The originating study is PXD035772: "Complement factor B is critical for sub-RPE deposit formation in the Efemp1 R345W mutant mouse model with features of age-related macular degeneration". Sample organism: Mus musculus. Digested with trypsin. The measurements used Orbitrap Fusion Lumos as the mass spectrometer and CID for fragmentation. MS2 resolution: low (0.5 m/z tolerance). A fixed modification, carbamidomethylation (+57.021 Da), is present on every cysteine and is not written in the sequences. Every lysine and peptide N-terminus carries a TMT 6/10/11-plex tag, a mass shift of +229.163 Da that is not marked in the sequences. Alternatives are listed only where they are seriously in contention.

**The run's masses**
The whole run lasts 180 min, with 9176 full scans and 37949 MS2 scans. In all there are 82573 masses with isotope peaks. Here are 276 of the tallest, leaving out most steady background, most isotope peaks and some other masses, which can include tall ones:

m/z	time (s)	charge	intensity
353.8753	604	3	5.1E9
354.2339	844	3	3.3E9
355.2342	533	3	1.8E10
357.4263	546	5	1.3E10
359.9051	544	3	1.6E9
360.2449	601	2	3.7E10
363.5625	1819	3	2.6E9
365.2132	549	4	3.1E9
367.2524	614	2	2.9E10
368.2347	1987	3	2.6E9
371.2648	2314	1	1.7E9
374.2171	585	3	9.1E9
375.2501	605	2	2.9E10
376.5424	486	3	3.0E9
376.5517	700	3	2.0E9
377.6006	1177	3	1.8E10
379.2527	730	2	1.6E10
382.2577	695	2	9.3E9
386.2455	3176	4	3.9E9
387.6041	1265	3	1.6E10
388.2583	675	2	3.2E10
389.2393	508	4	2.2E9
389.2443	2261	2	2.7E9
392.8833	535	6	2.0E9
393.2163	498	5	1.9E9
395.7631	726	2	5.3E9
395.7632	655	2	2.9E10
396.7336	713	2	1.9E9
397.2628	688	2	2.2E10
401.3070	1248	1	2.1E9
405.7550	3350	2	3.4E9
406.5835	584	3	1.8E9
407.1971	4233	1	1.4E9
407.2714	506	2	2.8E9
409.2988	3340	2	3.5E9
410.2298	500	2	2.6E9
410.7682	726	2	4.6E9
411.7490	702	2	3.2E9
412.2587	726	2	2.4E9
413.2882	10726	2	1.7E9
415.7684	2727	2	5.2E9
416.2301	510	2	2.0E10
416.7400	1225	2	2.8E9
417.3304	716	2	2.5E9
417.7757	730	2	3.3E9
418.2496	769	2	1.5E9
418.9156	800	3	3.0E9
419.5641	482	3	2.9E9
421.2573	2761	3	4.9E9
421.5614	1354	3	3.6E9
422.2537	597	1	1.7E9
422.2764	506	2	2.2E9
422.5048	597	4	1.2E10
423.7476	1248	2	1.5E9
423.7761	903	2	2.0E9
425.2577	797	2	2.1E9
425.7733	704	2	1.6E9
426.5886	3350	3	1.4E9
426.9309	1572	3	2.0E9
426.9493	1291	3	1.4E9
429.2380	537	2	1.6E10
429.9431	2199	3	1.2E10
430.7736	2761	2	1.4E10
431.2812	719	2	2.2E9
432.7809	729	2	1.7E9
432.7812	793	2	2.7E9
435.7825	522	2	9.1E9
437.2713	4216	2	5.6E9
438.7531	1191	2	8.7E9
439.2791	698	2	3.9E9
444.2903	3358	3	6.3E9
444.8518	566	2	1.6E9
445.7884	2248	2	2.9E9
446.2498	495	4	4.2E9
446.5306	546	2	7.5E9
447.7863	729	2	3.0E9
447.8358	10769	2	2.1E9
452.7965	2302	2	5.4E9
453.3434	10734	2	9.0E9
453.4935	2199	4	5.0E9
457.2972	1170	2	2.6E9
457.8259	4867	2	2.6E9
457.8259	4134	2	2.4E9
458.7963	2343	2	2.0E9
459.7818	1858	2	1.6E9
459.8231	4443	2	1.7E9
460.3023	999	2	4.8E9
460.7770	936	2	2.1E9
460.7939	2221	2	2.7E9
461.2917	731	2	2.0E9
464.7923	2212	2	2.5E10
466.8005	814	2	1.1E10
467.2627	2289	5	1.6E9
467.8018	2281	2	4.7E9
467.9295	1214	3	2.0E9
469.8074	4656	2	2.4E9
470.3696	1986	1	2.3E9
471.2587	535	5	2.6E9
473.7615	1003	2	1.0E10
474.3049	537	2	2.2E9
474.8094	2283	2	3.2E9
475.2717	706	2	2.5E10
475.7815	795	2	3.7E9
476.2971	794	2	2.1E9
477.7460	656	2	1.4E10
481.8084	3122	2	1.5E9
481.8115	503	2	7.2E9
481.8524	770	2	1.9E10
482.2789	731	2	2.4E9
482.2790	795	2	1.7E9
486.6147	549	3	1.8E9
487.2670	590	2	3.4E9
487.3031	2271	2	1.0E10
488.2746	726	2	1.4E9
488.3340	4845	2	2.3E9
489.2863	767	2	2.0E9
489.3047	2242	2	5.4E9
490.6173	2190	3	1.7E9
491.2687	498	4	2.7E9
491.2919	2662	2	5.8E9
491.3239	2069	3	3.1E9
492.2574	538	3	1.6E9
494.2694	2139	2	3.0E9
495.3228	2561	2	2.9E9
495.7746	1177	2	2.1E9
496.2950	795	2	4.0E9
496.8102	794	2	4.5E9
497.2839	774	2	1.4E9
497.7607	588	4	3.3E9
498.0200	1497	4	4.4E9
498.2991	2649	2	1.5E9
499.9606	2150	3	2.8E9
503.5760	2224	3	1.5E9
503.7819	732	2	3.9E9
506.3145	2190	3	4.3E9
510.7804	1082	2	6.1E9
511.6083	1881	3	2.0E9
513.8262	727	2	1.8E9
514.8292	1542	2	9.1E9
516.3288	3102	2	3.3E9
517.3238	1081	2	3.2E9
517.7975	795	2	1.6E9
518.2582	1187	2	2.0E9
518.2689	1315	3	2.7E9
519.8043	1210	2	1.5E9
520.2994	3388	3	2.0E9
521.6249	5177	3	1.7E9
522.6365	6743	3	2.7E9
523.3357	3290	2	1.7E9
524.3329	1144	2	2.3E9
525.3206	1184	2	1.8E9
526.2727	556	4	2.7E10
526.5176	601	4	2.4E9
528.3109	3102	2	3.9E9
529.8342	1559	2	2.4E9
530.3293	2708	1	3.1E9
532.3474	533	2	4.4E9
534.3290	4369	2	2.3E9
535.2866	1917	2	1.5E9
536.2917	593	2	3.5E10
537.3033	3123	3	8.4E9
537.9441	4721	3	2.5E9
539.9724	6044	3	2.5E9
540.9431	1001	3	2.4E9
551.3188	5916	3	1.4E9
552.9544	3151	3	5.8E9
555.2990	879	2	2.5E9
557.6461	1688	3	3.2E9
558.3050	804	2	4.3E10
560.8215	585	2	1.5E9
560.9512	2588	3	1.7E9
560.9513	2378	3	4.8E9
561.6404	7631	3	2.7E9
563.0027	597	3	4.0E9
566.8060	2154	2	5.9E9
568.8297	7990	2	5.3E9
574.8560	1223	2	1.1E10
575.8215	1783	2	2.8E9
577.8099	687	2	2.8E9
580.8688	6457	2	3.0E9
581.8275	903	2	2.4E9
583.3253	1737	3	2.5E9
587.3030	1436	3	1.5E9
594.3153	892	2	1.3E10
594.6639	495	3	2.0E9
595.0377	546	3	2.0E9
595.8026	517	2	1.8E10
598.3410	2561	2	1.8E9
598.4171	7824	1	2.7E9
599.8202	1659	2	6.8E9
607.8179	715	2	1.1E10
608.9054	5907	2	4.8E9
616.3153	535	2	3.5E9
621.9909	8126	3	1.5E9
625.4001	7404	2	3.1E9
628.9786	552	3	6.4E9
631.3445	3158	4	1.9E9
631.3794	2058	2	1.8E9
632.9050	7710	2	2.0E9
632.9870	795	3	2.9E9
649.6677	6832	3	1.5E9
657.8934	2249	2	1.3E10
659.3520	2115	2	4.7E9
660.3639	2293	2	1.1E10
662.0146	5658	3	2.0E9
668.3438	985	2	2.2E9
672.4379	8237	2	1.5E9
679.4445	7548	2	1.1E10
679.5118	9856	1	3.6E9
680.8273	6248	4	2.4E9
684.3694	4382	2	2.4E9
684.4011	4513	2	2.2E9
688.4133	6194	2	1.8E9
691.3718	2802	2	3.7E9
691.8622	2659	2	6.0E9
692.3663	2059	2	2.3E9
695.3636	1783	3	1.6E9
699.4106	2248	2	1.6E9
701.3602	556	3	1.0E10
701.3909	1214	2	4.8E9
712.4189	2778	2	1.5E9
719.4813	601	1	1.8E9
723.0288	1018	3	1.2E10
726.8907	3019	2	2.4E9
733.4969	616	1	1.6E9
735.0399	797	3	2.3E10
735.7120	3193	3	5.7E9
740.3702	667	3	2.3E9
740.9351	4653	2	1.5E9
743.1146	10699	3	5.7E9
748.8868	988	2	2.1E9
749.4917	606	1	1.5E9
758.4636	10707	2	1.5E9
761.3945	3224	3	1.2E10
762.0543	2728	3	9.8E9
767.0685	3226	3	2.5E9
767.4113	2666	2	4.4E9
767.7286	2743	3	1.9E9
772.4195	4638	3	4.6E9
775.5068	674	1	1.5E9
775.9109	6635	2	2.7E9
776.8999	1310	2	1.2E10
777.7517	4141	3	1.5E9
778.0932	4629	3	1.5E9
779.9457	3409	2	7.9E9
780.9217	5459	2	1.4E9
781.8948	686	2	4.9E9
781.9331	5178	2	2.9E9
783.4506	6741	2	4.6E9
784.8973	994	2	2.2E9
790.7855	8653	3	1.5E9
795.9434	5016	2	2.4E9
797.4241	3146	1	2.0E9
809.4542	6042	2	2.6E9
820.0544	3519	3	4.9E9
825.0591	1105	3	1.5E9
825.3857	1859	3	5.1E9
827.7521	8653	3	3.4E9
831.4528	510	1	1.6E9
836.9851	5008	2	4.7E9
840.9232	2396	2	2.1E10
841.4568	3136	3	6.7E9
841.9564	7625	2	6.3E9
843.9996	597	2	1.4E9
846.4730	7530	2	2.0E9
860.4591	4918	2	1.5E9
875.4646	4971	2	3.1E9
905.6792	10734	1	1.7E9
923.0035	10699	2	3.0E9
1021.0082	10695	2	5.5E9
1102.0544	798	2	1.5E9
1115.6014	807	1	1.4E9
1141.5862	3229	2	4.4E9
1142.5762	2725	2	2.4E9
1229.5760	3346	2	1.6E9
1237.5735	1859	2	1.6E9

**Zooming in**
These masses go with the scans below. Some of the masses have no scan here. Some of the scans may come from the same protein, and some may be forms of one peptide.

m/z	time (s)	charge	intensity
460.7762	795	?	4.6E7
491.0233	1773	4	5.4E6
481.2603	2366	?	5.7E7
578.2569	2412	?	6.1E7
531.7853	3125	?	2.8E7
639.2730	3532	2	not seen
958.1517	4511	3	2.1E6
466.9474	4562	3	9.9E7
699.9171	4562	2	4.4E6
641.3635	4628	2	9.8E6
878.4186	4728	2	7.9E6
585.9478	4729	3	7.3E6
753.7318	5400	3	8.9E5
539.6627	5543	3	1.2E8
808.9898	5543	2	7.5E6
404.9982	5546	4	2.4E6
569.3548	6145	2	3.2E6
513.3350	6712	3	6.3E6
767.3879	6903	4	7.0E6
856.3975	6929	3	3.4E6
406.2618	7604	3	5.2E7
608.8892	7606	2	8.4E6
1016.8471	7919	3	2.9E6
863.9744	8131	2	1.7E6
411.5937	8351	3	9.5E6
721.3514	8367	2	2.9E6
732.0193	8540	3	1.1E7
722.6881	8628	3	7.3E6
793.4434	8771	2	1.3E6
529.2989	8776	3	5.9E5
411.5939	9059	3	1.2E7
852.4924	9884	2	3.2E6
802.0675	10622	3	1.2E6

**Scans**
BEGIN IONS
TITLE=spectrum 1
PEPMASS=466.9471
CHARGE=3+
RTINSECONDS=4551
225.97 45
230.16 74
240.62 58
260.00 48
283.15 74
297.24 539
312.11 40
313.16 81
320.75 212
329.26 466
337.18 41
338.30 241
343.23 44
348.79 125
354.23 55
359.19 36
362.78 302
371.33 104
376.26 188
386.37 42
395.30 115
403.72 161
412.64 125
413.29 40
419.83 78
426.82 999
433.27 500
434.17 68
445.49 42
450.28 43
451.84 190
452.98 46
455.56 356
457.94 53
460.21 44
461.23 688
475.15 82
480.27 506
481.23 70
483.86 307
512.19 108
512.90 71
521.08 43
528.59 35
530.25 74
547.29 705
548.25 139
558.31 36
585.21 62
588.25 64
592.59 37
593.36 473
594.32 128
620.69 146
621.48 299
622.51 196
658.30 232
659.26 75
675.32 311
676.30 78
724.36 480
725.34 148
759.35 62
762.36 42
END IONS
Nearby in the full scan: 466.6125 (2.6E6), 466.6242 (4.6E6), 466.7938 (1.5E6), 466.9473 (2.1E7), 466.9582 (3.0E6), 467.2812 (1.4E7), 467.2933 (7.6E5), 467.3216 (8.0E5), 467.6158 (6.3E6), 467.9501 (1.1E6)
Annotated peaks: {"297.24": "b(3)^2+", "338.30": "y(4)^2+", "343.23": "b(1)", "359.19": "y(1)-17", "362.78": "b(4)^2+", "376.26": "y(1)", "403.72": "y(5)^2+", "426.82": "b(5)^2+", "433.27": "y(2)", "434.17": "y(2) isotope", "460.21": "y(6)^2+", "461.23": "prec-18^3+", "480.27": "b(2)", "481.23": "b(2) isotope", "483.86": "b(6)^2+", "512.19": "b(7)^2+", "530.25": "y(3)-17", "547.29": "y(3)", "548.25": "y(3) isotope", "593.36": "b(3)", "594.32": "b(3) isotope", "658.30": "y(4)-17", "659.26": "y(4)-17 isotope", "675.32": "y(4)", "676.30": "y(4) isotope", "724.36": "b(4)", "725.34": "b(4) isotope"}
ID: IHLMQNGK (prob. 0.99)
From: Synaptotagmin-1 (Syt1, P46096) (or a close relative)

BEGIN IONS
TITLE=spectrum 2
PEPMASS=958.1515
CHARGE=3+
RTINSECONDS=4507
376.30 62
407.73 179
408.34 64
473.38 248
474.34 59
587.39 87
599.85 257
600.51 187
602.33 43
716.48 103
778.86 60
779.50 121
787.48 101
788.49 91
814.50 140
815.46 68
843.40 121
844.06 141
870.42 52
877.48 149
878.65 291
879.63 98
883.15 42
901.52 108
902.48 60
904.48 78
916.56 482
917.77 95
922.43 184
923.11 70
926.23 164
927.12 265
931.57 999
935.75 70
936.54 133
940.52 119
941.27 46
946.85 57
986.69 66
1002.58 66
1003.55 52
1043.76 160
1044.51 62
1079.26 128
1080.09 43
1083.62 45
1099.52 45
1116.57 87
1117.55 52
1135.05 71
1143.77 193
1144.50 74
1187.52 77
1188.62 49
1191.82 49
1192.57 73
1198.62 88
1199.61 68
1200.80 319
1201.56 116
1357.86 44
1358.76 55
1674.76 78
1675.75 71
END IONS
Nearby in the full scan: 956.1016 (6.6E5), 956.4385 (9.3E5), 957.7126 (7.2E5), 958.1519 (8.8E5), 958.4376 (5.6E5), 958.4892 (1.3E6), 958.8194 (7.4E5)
Annotated peaks: {"376.30": "y(1)", "407.73": "b(6)^2+", "473.38": "y(2)", "474.34": "y(2) isotope", "587.39": "y(3)", "599.85": "b(10)^2+", "716.48": "y(4)", "778.86": "b(14)^2+", "787.48": "y(5)", "814.50": "b(6)", "815.46": "b(6) isotope", "843.40": "b(15)^2+", "901.52": "y(6)", "902.48": "y(6) isotope", "927.12": "b(17)-18^2+", "986.69": "b(18)^2+", "1002.58": "y(7)", "1003.55": "y(7) isotope", "1043.76": "b(19)^2+", "1079.26": "b(20)^2+", "1083.62": "b(9)", "1099.52": "y(8)-17", "1143.77": "b(21)^2+", "1144.50": "y(21)^2+", "1187.52": "y(9)", "1188.62": "y(9) isotope", "1198.62": "b(10)", "1200.80": "b(22)^2+", "1674.76": "y(14)", "1675.75": "y(14) isotope"}
ID: RAQGGDGVLDATGEEANTNAENPK (prob. 0.99)
From: Putative ATP-dependent RNA helicase DHX57 (Dhx57, Q6P5D3)

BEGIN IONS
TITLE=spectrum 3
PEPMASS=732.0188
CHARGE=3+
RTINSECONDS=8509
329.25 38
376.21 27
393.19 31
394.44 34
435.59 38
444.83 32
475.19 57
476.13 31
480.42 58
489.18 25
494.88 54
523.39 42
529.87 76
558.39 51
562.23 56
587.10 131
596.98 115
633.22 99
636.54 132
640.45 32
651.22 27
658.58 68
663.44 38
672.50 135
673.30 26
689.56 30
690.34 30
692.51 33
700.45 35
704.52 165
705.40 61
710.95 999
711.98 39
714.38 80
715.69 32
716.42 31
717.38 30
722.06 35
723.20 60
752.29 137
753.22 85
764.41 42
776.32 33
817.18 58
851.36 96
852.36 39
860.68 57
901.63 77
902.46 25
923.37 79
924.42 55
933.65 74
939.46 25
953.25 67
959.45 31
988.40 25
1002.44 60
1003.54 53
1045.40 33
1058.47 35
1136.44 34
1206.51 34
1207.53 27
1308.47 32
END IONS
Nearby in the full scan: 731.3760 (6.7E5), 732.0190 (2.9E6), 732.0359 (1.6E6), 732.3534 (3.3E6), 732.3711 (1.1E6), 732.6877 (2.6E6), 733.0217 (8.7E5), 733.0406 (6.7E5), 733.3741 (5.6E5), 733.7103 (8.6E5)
Annotated peaks: {"329.25": "b(1)", "393.19": "y(2)", "523.39": "y(8)^2+", "596.98": "y(9)^2+", "633.22": "y(4)-18", "651.22": "y(4)", "672.50": "b(10)^2+", "722.06": "b(11)^2+", "752.29": "y(5)", "753.22": "y(5) isotope", "851.36": "y(6)", "852.36": "y(6) isotope", "901.63": "b(14)^2+", "988.40": "y(7)", "1002.44": "b(7)", "1045.40": "y(8)", "1206.51": "b(9)", "1207.53": "b(9) isotope"}
ID: VPM(+15.99)NTVDFGHVTEEW(+31.99)R (prob. 0.70); or VP(+15.99)MNTVDFGHVTEEW(+31.99)R (prob. 0.15)
From: Synaptotagmin-1 (Syt1, P46096)

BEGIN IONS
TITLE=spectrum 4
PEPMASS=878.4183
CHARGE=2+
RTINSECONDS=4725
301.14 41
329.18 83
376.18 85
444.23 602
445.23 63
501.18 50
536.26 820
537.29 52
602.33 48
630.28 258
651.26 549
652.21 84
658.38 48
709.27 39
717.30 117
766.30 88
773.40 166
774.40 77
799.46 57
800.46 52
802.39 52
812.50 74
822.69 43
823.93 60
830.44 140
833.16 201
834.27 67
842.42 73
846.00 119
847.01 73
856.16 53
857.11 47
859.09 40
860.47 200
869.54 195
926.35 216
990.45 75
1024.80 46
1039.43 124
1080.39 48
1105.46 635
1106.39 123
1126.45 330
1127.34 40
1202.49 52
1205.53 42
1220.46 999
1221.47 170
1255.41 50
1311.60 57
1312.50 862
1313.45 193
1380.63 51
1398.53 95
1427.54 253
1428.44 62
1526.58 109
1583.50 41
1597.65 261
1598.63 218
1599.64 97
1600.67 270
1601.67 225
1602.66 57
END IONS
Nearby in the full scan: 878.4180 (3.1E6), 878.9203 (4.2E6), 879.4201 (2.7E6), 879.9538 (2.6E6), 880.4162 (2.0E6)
Annotated peaks: {"301.14": "a(1)", "329.18": "b(1)", "376.18": "y(1)", "444.23": "b(2)", "445.23": "b(2) isotope", "501.18": "b(3)", "536.26": "y(2)", "537.29": "y(2) isotope", "602.33": "a(4)", "630.28": "b(4)", "651.26": "y(3)", "652.21": "y(3) isotope", "717.30": "b(5)", "766.30": "y(4)", "802.39": "a(6)", "812.50": "b(6)-18", "830.44": "b(6)", "869.54": "prec-18^2+", "926.35": "y(5)", "990.45": "b(7)", "1039.43": "y(6)", "1105.46": "b(8)", "1106.39": "b(8) isotope", "1126.45": "y(7)", "1127.34": "y(7) isotope", "1202.49": "b(9)-18", "1220.46": "b(9)", "1221.47": "b(9) isotope", "1255.41": "y(8)", "1312.50": "y(9)", "1313.45": "y(9) isotope", "1380.63": "b(10)", "1427.54": "y(10)", "1428.44": "y(10) isotope"}
ID: VDGESLCDDCK (prob. 0.99)
From: SUN domain-containing protein 1 (Sun1, Q9D666)

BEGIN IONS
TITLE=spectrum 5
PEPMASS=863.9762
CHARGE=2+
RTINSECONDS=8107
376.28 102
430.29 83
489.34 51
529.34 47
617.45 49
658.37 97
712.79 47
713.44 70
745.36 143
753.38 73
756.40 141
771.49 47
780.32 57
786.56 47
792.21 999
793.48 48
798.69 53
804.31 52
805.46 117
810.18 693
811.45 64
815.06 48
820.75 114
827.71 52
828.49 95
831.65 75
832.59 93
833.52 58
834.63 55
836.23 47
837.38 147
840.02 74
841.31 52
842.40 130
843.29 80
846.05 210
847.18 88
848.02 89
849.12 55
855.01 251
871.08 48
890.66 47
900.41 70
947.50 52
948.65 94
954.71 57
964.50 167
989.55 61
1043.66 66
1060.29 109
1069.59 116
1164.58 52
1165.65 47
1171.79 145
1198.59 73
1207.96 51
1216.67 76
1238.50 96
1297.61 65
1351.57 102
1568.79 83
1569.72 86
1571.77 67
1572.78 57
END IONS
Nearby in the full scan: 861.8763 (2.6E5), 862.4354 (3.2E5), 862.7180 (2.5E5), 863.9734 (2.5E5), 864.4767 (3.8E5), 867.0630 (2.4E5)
Annotated peaks: {"376.28": "y(1)", "430.29": "b(2)", "489.34": "y(2)", "529.34": "b(3)", "617.45": "y(3)", "658.37": "b(4)", "745.36": "b(5)", "855.01": "prec-18^2+", "947.50": "b(6)", "964.50": "y(5)-18", "1069.59": "y(6)", "1198.59": "y(7)", "1238.50": "b(8)", "1297.61": "y(8)", "1351.57": "b(9)"}
ID: AEVESW(+15.99)YQIK (prob. 0.90)
From: Keratin, type II cytoskeletal 4 (Krt4, P07744) (or a close relative)

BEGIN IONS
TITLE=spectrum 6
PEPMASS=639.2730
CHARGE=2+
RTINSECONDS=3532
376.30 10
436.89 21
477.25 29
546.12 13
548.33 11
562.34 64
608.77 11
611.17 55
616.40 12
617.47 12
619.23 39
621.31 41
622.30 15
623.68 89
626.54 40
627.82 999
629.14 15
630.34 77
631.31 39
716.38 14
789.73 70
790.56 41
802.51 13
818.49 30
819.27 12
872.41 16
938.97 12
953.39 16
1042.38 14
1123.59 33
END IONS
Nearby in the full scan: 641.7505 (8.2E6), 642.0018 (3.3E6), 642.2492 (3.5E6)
Annotated peaks: -
ID: none found

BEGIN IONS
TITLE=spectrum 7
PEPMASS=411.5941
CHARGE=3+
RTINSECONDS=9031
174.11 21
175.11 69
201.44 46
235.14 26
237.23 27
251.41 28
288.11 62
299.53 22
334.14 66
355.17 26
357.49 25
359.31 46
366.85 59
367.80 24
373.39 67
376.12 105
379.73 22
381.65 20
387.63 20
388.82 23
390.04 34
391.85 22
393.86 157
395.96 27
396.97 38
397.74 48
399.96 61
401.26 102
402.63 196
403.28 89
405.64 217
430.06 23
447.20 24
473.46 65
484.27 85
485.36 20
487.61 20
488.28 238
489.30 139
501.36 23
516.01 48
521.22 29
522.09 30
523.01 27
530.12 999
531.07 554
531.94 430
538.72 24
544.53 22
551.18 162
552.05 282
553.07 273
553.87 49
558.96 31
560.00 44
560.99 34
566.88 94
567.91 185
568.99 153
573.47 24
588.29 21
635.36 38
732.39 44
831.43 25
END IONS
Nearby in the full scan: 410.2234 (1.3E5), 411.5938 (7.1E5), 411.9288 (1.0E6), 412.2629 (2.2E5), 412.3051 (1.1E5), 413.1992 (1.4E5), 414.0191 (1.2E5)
Annotated peaks: -
ID: no peptide assigned

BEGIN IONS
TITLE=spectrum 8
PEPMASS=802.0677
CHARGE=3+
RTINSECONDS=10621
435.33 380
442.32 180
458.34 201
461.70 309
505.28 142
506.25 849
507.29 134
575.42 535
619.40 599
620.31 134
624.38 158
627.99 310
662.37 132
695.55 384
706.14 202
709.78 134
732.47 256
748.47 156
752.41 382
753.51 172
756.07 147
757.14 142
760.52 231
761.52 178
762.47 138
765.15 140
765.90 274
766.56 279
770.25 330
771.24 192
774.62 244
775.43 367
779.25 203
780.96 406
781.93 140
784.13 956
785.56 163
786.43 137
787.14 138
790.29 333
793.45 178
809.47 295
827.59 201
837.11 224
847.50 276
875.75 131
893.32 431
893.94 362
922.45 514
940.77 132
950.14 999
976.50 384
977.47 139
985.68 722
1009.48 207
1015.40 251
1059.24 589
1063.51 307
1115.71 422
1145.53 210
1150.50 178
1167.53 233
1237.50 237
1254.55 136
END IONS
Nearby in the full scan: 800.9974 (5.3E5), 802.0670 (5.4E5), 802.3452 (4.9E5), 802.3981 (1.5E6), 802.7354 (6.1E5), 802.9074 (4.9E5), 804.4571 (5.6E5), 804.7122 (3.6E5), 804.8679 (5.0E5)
Annotated peaks: {"435.33": "y(3)", "506.25": "y(4)", "507.29": "y(4) isotope", "575.42": "b(11)-18^2+", "619.40": "y(5)", "620.31": "y(5) isotope", "624.38": "b(4)", "627.99": "b(12)^2+", "662.37": "b(13)-18^2+", "732.47": "y(6)", "752.41": "b(6)", "753.51": "b(6) isotope", "809.47": "b(7)", "837.11": "b(16)^2+", "847.50": "y(7)", "893.32": "b(17)^2+", "922.45": "b(8)", "950.14": "b(18)^2+", "976.50": "y(8)", "977.47": "y(8) isotope", "985.68": "b(19)^2+", "1009.48": "b(9)", "1059.24": "b(20)^2+", "1063.51": "y(9)", "1115.71": "b(21)^2+", "1150.50": "y(10)", "1167.53": "b(11)", "1237.50": "y(11)", "1254.55": "b(12)"}
ID: SSGYGAGLSSASSSEDILAM(+15.99)LR (prob. 0.99)
From: Collagen alpha-1(XVII) chain (Col17a1, Q07563)

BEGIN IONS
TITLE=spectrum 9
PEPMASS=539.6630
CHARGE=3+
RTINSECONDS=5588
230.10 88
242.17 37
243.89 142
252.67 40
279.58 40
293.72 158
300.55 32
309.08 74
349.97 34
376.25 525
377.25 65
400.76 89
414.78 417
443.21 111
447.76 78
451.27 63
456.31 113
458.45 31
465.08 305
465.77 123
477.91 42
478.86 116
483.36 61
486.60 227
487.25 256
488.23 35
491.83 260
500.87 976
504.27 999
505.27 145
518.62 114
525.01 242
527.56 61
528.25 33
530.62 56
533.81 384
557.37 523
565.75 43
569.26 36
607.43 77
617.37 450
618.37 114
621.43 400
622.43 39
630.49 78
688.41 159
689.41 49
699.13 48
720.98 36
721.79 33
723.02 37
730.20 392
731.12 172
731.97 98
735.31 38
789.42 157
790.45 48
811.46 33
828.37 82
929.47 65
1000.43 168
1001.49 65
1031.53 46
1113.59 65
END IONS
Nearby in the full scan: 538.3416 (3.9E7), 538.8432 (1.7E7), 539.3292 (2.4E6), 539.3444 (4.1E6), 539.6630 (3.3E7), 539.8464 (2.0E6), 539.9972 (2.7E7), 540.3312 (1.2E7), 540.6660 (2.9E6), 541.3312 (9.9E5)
Annotated peaks: {"252.67": "y(2)^2+", "293.72": "b(3)^2+", "376.25": "y(1)", "377.25": "y(1) isotope", "414.78": "b(5)^2+", "456.31": "b(6)-18^2+", "465.08": "b(6)^2+", "487.25": "y(2)-17", "488.23": "y(2)-17 isotope", "491.83": "b(7)-18^2+", "500.87": "b(7)^2+", "504.27": "y(2)", "505.27": "y(2) isotope", "533.81": "prec-18^3+", "557.37": "b(8)^2+", "569.26": "b(3)-17", "617.37": "y(3)", "618.37": "y(3) isotope", "621.43": "b(9)^2+", "688.41": "y(4)", "689.41": "y(4) isotope", "789.42": "y(5)", "790.45": "y(5) isotope", "828.37": "b(5)", "929.47": "b(6)", "1000.43": "b(7)", "1001.49": "b(7) isotope", "1031.53": "y(7)", "1113.59": "b(8)"}
ID: RAELETALQK (prob. 0.99)
From: Keratin, type II cytoskeletal 4 (Krt4, P07744) (or a close relative)

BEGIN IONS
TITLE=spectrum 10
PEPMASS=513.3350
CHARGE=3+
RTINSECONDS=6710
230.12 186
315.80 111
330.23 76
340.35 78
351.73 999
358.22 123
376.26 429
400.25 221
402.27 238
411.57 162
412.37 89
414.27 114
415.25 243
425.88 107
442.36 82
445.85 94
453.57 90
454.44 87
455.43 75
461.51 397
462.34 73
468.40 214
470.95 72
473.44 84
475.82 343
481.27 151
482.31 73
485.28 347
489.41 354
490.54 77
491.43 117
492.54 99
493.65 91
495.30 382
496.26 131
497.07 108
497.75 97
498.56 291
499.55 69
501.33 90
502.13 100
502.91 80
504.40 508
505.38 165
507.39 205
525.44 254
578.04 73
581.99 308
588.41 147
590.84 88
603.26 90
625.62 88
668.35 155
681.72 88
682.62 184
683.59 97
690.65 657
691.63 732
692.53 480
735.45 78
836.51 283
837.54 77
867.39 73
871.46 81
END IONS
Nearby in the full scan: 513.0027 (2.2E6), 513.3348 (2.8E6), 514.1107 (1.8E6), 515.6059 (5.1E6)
Annotated peaks: {"351.73": "b(2)^2+", "358.22": "y(1)-18", "376.26": "y(1)", "402.27": "b(3)^2+", "475.82": "b(4)^2+", "489.41": "y(2)", "490.54": "y(2) isotope", "507.39": "prec-18^3+", "525.44": "b(5)^2+", "581.99": "b(6)^2+", "588.41": "y(3)", "735.45": "y(4)", "836.51": "y(5)", "837.54": "y(5) isotope"}
ID: KDTFVLK (prob. 0.85); or DFTKVLK (prob. 0.10)
From: Rho GDP-dissociation inhibitor 2 (Arhgdib, Q61599)

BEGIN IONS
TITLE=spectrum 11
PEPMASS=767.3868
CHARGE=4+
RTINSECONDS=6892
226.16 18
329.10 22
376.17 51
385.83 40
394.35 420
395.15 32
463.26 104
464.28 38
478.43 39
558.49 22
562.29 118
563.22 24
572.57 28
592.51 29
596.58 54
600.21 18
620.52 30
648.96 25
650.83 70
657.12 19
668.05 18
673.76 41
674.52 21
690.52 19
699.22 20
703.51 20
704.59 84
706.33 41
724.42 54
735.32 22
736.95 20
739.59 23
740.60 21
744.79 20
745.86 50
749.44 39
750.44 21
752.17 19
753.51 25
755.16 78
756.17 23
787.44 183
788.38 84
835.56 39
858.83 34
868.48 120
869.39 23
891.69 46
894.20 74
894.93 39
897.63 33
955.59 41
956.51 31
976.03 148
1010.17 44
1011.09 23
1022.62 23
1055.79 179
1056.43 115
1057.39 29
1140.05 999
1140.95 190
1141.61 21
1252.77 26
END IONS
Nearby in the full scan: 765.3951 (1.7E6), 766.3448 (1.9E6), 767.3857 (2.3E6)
Annotated peaks: {"376.17": "y(1)", "394.35": "y(5)^2+", "463.26": "y(2)", "464.28": "y(2) isotope", "562.29": "y(3)", "563.22": "y(3) isotope", "787.44": "y(5)", "788.38": "y(5) isotope", "955.59": "y(7)", "956.51": "y(7) isotope", "1055.79": "b(18)^2+"}
ID: RLLDGDEGPNTGGM(+15.99)GAYCPAPQVSK isolated at M+2 (prob. 0.75); or RLLDGDEGPN(+0.98)TGGM(+15.99)GAYCPAPQVSK isolated at M+1 (prob. 0.20)
From: Trifunctional purine biosynthetic protein adenosine-3 (Gart, Q64737)

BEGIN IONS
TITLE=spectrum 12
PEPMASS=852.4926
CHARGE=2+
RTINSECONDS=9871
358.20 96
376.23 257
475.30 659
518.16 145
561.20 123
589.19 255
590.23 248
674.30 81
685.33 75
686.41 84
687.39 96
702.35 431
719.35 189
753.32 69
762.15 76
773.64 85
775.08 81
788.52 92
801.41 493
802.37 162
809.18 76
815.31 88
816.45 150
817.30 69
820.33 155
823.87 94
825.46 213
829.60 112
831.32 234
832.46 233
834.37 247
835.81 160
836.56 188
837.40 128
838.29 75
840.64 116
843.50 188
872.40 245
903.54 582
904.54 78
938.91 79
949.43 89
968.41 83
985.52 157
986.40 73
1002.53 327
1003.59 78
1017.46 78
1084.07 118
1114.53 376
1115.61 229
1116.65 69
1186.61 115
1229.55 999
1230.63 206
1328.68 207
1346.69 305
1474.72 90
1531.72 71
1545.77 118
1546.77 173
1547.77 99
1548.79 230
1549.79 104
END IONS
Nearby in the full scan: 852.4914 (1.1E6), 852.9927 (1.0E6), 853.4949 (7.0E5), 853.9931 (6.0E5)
Annotated peaks: {"358.20": "b(1)", "376.23": "y(1)", "475.30": "y(2)", "518.16": "b(2)", "561.20": "a(3)", "589.19": "b(3)", "674.30": "a(4)", "685.33": "b(4)-17", "702.35": "b(4)", "719.35": "y(4)", "801.41": "b(5)", "802.37": "b(5) isotope", "832.46": "y(5)", "843.50": "prec-18^2+", "872.40": "b(6)", "903.54": "y(6)", "904.54": "y(6) isotope", "968.41": "b(7)-17", "985.52": "b(7)", "986.40": "b(7) isotope", "1002.53": "y(7)", "1003.59": "y(7) isotope", "1114.53": "b(8)", "1115.61": "y(8)", "1116.65": "y(8) isotope", "1186.61": "y(9)", "1229.55": "b(9)", "1230.63": "b(9) isotope", "1328.68": "b(10)", "1346.69": "y(10)"}
ID: QCALVALEDVK (prob. 0.99)
From: 6-phosphofructo-2-kinase/fructose-2,6-bisphosphatase 2 (Pfkfb2, P70265)

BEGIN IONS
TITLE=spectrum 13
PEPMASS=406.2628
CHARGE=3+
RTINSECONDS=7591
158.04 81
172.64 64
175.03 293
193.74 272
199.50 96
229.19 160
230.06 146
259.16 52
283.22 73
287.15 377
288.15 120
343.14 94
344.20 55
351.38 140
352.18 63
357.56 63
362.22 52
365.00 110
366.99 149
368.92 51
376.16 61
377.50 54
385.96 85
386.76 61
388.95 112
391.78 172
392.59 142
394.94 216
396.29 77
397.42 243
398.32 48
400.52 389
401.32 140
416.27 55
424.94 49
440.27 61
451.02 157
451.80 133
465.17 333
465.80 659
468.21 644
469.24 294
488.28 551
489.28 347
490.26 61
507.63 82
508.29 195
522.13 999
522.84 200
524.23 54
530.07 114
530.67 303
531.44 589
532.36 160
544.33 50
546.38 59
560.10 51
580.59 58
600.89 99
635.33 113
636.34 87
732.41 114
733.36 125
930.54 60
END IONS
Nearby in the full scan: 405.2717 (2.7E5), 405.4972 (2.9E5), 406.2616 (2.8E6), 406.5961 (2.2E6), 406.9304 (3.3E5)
Annotated peaks: {"158.04": "y(1)-17", "175.03": "y(1)", "193.74": "b(1)^2+", "366.99": "y(6)^2+", "400.52": "prec-18^3+", "416.27": "y(7)^2+", "465.17": "b(6)^2+", "468.21": "b(2)-17", "488.28": "y(4)", "522.13": "b(7)^2+", "635.33": "y(5)", "732.41": "y(6)"}
ID: RVPFSLLR (prob. 0.99)
From: Heat shock protein beta-1 (Hspb1, P14602)

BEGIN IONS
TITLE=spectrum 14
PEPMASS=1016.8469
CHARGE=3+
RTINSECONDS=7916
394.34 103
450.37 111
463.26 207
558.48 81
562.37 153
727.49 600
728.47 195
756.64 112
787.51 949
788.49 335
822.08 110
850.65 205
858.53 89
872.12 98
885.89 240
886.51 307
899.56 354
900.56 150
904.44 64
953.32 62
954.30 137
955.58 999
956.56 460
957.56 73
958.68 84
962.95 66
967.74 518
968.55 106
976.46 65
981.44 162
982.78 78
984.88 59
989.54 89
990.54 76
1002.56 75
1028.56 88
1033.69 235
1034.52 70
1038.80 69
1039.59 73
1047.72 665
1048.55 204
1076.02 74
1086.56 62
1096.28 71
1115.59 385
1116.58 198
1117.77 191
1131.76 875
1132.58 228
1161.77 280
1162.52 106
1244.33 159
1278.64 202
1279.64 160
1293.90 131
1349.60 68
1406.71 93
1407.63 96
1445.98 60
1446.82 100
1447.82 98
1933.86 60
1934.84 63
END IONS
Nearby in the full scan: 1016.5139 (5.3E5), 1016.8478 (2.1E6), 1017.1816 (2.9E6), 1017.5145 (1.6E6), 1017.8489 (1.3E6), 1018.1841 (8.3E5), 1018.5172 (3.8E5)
Annotated peaks: {"394.34": "y(5)^2+", "450.37": "b(6)^2+", "463.26": "y(2)", "558.48": "y(8)^2+", "562.37": "y(3)", "727.49": "b(4)", "728.47": "b(4) isotope", "756.64": "b(13)^2+", "787.51": "y(5)", "788.49": "y(5) isotope", "822.08": "b(14)^2+", "850.65": "b(15)^2+", "858.53": "y(6)", "885.89": "b(16)^2+", "899.56": "b(6)", "900.56": "b(6) isotope", "955.58": "y(7)", "956.56": "y(7) isotope", "958.68": "b(17)-18^2+", "967.74": "b(17)^2+", "982.78": "y(17)^2+", "1028.56": "b(7)", "1047.72": "b(18)^2+", "1096.28": "b(19)^2+", "1115.59": "y(8)", "1116.58": "y(8) isotope", "1131.76": "b(20)^2+", "1161.77": "y(21)^2+", "1244.33": "b(22)^2+", "1278.64": "y(9)", "1293.90": "b(23)^2+", "1349.60": "y(10)", "1406.71": "y(11)", "1407.63": "y(11) isotope", "1933.86": "b(17)", "1934.84": "b(17) isotope"}
ID: RLLDGDEGPNTGGMGAYCPAPQVSK (prob. 0.99)
From: Trifunctional purine biosynthetic protein adenosine-3 (Gart, Q64737)

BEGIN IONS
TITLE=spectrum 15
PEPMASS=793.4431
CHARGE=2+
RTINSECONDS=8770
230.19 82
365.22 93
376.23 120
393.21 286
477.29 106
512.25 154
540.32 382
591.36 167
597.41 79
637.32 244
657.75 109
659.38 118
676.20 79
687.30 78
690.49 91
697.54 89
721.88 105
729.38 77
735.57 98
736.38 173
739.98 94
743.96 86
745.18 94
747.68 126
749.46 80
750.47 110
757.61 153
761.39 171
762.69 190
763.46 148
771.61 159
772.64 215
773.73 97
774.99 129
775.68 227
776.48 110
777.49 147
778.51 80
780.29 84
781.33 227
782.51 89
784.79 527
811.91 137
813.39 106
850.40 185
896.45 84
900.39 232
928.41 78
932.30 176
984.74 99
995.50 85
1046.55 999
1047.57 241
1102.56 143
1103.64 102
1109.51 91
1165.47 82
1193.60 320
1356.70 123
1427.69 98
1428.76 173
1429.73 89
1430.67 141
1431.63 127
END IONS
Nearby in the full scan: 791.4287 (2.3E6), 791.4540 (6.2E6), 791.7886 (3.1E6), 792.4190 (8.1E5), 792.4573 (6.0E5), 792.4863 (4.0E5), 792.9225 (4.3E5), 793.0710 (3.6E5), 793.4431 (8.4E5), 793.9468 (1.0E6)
Annotated peaks: {"365.22": "a(1)", "376.23": "y(1)", "393.21": "b(1)", "477.29": "y(2)", "512.25": "a(2)", "540.32": "b(2)", "591.36": "y(3)", "597.41": "y(8)^2+", "637.32": "b(3)", "690.49": "y(4)", "736.38": "b(4)", "784.79": "prec-18^2+", "850.40": "y(5)", "896.45": "b(5)", "995.50": "b(6)", "1046.55": "y(7)", "1047.57": "y(7) isotope", "1109.51": "b(7)", "1193.60": "y(8)"}
ID: YFPVCVNTK (prob. 0.99)
From: WASH complex subunit 1 (Washc1, Q8VDD8)

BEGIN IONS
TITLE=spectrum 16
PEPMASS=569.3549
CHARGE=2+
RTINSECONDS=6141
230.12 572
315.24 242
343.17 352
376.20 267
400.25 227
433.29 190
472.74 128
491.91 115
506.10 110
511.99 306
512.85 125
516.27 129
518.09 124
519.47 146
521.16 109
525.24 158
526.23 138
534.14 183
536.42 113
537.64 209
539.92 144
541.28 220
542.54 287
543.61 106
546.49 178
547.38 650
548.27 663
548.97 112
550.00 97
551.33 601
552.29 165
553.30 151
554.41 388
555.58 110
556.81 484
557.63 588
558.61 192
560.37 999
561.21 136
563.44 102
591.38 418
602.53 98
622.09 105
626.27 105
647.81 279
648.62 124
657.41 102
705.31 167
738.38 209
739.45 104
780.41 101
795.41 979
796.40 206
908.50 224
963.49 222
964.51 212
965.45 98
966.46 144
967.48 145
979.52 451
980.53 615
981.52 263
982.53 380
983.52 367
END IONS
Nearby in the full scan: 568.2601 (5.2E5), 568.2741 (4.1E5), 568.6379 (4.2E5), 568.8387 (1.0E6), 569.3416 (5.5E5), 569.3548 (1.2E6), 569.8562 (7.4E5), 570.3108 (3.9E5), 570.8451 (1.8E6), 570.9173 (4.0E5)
Annotated peaks: {"315.24": "a(1)", "343.17": "b(1)", "376.20": "y(1)", "400.25": "b(2)", "433.29": "y(2)", "516.27": "y(3)-18", "547.38": "b(3)", "560.37": "prec-18^2+", "591.38": "y(4)", "705.31": "b(5)", "738.38": "y(5)", "739.45": "y(5) isotope", "795.41": "y(6)", "796.40": "y(6) isotope"}
ID: IGFGTGK (prob. 0.85); or something else (prob. 0.15)
From: Synaptotagmin-like protein 2 (Sytl2, Q99N50)

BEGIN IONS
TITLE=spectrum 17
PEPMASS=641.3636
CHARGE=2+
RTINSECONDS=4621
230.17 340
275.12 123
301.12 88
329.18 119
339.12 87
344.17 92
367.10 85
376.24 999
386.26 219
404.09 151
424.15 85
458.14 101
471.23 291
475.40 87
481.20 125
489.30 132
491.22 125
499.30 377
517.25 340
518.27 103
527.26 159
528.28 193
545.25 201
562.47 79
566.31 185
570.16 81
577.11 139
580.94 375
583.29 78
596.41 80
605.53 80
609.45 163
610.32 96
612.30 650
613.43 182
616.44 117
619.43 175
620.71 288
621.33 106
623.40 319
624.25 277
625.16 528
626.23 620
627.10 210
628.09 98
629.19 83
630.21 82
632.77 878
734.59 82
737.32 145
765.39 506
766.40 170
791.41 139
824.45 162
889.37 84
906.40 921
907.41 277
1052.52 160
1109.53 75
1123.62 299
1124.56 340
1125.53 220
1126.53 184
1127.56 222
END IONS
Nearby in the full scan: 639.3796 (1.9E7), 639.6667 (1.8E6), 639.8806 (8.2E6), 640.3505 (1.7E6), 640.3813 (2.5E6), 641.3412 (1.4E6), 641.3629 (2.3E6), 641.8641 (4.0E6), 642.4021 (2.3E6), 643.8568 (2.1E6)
Annotated peaks: {"344.17": "b(1)", "376.24": "y(1)", "458.14": "b(2)", "491.22": "y(2)", "517.25": "a(3)", "527.26": "b(3)-18", "528.28": "b(3)-17", "545.25": "b(3)", "621.33": "y(3)-17", "626.23": "b(4)-18", "627.10": "b(4)-18 isotope", "737.32": "y(4)", "791.41": "b(5)", "824.45": "y(5)", "889.37": "b(6)-17", "906.40": "b(6)", "907.41": "b(6) isotope"}
ID: NNSVFDK (prob. 0.90)
From: NEDD4-like E3 ubiquitin-protein ligase WWP1 (Wwp1, Q8BZZ3)

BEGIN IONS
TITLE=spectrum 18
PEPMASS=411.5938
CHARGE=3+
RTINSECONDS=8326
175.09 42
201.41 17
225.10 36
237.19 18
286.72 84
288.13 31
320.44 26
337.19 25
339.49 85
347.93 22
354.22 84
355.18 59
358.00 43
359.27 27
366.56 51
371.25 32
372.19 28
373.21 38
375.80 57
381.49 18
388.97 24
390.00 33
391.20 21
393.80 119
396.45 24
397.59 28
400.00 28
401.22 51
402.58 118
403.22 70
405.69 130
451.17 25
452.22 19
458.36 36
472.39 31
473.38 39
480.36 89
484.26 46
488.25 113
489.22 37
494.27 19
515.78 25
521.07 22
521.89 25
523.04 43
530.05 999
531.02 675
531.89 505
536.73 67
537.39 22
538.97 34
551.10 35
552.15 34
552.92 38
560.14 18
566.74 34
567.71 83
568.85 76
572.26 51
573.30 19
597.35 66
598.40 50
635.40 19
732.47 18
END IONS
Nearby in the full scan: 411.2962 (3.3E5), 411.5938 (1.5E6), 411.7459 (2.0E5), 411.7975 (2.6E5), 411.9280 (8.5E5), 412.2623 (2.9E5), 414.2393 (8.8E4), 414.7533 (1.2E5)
Annotated peaks: -
ID: none found

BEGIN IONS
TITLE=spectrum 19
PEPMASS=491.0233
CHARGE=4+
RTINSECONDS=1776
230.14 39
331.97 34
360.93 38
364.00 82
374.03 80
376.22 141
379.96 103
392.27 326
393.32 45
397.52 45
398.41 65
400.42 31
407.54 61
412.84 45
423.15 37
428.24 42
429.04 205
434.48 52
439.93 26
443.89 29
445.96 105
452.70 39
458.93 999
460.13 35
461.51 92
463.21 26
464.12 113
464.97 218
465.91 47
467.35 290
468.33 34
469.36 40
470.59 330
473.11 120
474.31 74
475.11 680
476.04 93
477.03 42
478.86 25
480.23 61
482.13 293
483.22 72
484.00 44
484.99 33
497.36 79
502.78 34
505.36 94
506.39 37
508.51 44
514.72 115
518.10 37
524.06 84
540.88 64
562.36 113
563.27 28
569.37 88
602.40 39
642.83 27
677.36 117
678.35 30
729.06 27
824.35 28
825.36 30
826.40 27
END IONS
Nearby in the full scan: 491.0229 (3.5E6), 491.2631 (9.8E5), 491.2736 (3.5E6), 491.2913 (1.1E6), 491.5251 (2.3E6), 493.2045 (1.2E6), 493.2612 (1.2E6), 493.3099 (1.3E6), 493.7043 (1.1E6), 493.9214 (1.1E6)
Annotated peaks: -
ID: unknown

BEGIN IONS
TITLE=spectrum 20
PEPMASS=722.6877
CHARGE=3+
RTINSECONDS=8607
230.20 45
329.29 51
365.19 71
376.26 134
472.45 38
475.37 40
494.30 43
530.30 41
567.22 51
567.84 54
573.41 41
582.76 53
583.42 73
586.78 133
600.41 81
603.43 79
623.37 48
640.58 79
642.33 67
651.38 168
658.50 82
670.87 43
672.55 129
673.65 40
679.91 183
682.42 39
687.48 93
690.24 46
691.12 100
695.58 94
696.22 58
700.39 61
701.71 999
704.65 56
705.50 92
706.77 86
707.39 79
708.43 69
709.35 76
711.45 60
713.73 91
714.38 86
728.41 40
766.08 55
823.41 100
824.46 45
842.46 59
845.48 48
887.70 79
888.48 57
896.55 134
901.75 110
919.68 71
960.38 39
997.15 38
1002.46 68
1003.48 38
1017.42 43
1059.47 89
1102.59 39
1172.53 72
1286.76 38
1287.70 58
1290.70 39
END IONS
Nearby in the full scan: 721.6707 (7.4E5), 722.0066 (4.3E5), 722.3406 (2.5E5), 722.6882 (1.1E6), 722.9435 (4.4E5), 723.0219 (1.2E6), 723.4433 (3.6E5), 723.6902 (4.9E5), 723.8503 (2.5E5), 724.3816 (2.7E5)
Annotated peaks: {"329.29": "b(1)", "365.19": "y(2)", "494.30": "y(3)", "573.41": "b(3)", "623.37": "y(4)", "640.58": "y(10)^2+", "672.55": "b(10)^2+", "687.48": "b(4)", "707.39": "y(5)-17", "823.41": "y(6)", "824.46": "y(6) isotope", "887.70": "b(6)", "901.75": "b(14)^2+", "919.68": "y(15)^2+", "1002.46": "b(7)", "1003.48": "b(7) isotope", "1017.42": "y(8)"}
ID: VPM(+15.99)NTVDFGHVTEEW(+3.99)R (prob. 0.55); or VP(+15.99)MNTVDFGHVTEEW(+3.99)R (prob. 0.30)
From: Synaptotagmin-1 (Syt1, P46096)

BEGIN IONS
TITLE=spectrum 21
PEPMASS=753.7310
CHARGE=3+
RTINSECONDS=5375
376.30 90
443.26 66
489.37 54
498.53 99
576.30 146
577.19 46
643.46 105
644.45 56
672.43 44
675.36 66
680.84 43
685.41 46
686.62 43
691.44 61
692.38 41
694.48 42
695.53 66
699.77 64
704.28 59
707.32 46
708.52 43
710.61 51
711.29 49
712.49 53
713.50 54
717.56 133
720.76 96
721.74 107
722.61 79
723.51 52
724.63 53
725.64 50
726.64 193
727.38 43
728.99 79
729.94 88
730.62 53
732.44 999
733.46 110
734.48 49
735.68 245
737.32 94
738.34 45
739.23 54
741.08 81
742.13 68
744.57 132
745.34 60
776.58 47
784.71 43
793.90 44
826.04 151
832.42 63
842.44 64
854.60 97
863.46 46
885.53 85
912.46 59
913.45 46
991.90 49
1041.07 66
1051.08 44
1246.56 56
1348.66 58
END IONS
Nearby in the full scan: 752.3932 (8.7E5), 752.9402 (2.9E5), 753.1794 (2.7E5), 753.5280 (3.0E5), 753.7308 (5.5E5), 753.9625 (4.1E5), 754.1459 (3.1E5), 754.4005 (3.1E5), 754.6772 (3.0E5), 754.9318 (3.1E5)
Annotated peaks: {"376.30": "y(1)", "489.37": "y(2)", "576.30": "y(3)", "577.19": "y(3) isotope", "691.44": "y(4)", "717.56": "y(11)^2+", "842.44": "b(13)^2+", "885.53": "y(6)", "1246.56": "b(9)"}
ID: VQQLQM(+15.99)SADQHGDSLK (prob. 0.99)
From: Keratin, type II cytoskeletal 4 (Krt4, P07744) (or a close relative)

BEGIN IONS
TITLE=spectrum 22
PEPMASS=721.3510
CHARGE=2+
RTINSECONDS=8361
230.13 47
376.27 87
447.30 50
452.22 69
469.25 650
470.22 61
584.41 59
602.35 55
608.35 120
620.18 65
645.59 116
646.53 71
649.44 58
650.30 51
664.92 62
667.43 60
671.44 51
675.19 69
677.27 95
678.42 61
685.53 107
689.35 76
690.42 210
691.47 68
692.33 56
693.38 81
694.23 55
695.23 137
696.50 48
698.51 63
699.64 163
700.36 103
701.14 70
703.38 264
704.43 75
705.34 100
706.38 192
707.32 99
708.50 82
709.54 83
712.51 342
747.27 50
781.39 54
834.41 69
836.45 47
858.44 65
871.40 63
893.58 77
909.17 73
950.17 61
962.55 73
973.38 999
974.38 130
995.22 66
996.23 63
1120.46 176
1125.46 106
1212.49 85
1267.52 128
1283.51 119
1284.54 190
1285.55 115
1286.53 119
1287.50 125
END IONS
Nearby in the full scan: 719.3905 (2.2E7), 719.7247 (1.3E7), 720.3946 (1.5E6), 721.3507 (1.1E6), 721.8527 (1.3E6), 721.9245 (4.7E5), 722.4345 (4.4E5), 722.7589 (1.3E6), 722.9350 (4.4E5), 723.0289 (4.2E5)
Annotated peaks: {"469.25": "y(3)", "470.22": "y(3) isotope", "608.35": "b(3)", "677.27": "b(4)-18", "695.23": "b(4)", "712.51": "prec-18^2+", "747.27": "y(5)", "834.41": "y(6)", "858.44": "b(5)", "973.38": "b(6)", "974.38": "b(6) isotope", "1120.46": "b(7)", "1125.46": "y(8)", "1267.52": "b(8)"}
ID: SYQSYDFFR (prob. 0.99)
From: 6-phosphofructo-2-kinase/fructose-2,6-bisphosphatase 2 (Pfkfb2, P70265)

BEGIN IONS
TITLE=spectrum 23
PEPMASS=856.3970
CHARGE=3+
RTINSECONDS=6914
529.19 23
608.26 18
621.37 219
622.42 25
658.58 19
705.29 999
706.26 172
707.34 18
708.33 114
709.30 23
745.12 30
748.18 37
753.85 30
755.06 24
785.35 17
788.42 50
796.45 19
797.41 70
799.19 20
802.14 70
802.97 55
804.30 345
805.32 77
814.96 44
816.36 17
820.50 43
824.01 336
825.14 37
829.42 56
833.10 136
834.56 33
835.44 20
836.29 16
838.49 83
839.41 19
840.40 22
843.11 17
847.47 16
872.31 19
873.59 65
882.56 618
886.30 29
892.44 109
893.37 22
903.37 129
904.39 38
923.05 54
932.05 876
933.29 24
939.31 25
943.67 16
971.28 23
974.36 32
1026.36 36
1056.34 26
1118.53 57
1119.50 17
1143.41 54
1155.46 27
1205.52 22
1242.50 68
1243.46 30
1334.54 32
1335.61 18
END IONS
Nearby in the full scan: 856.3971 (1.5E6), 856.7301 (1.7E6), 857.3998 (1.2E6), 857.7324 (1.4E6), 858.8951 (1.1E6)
Annotated peaks: {"608.26": "y(5)", "621.37": "b(3)", "622.42": "b(3) isotope", "705.29": "y(6)", "706.26": "y(6) isotope", "708.33": "b(4)", "709.30": "b(4) isotope", "753.85": "b(12)^2+", "797.41": "b(13)^2+", "804.30": "y(7)", "824.01": "b(14)-18^2+", "833.10": "b(14)^2+", "838.49": "y(16)^2+", "882.56": "b(15)^2+", "892.44": "b(6)", "893.37": "b(6) isotope", "903.37": "y(8)", "904.39": "y(8) isotope", "932.05": "b(16)^2+", "1118.53": "b(8)", "1119.50": "b(8) isotope", "1205.52": "b(9)", "1334.54": "b(10)", "1335.61": "b(10) isotope"}
ID: YDISPSPESEGDSAVVPGCESR (prob. 0.99)
From: Beta-taxilin (Txlnb, Q8VBT1)

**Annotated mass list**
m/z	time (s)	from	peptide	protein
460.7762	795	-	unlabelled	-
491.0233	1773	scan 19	unlabelled	-
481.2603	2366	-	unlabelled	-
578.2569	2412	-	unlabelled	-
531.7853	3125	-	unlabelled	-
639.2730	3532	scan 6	unlabelled	-
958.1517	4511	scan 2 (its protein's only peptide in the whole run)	RAQGGDGVLDATGEEANTNAENPK	Dhx57 (rests on one peptide)
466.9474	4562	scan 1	IHLMQNGK	Syt1 (or a close relative)
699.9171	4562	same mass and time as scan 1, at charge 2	IHLMQNGK	Syt1 (or a close relative)
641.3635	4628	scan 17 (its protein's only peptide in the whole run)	NNSVFDK	Wwp1 (rests on one peptide)
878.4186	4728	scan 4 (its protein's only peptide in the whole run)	VDGESLCDDCK	Sun1 (rests on one peptide)
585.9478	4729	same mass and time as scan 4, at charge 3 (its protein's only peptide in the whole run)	VDGESLCDDCK	Sun1 (rests on one peptide)
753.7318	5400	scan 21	VQQLQM(+15.99)SADQHGDSLK	Krt4 (or a close relative)
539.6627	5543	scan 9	RAELETALQK	Krt4 (or a close relative)
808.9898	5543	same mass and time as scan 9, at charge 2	RAELETALQK	Krt4 (or a close relative)
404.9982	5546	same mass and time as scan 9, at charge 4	RAELETALQK	Krt4 (or a close relative)
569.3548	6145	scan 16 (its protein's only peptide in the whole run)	IGFGTGK	Sytl2 (rests on one peptide)
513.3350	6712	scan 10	KDTFVLK	Arhgdib
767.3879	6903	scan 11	RLLDGDEGPNTGGM(+15.99)GAYCPAPQVSK isolated at M+2 (uncertain)	Gart
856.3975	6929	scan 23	YDISPSPESEGDSAVVPGCESR	Txlnb
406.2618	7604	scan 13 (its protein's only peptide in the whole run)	RVPFSLLR	Hspb1 (rests on one peptide)
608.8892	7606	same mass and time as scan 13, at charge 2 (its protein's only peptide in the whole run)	RVPFSLLR	Hspb1 (rests on one peptide)
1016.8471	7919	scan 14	RLLDGDEGPNTGGMGAYCPAPQVSK	Gart
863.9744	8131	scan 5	AEVESW(+15.99)YQIK	Krt4 (or a close relative)
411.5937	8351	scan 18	unlabelled	-
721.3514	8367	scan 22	SYQSYDFFR	Pfkfb2
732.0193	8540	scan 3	VPM(+15.99)NTVDFGHVTEEW(+31.99)R (site uncertain)	Syt1
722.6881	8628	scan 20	VPM(+15.99)NTVDFGHVTEEW(+3.99)R (site uncertain)	Syt1
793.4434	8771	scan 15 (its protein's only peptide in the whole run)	YFPVCVNTK	Washc1 (rests on one peptide)
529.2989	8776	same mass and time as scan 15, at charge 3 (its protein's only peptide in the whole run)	YFPVCVNTK	Washc1 (rests on one peptide)
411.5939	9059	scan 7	unlabelled	-
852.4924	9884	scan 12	QCALVALEDVK	Pfkfb2
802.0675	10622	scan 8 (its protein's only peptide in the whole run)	SSGYGAGLSSASSSEDILAM(+15.99)LR	Col17a1 (rests on one peptide)

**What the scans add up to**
- Scans 1, 3 and 20: 2 peptides of Synaptotagmin-1 (Syt1, P46096). These scans cover residues 245-260 and 314-321 of its 421 residues. 1 of the peptides could also come from a close relative.
- Scans 5, 9 and 21: 3 peptides of Keratin, type II cytoskeletal 4 (Krt4, P07744). These scans cover residues 333-358 and 410-419 of its 525 residues.
- Scans 12 and 22: 2 peptides of 6-phosphofructo-2-kinase/fructose-2,6-bisphosphatase 2 (Pfkfb2, P70265). These scans cover residues 87-95 and 107-117 of its 519 residues.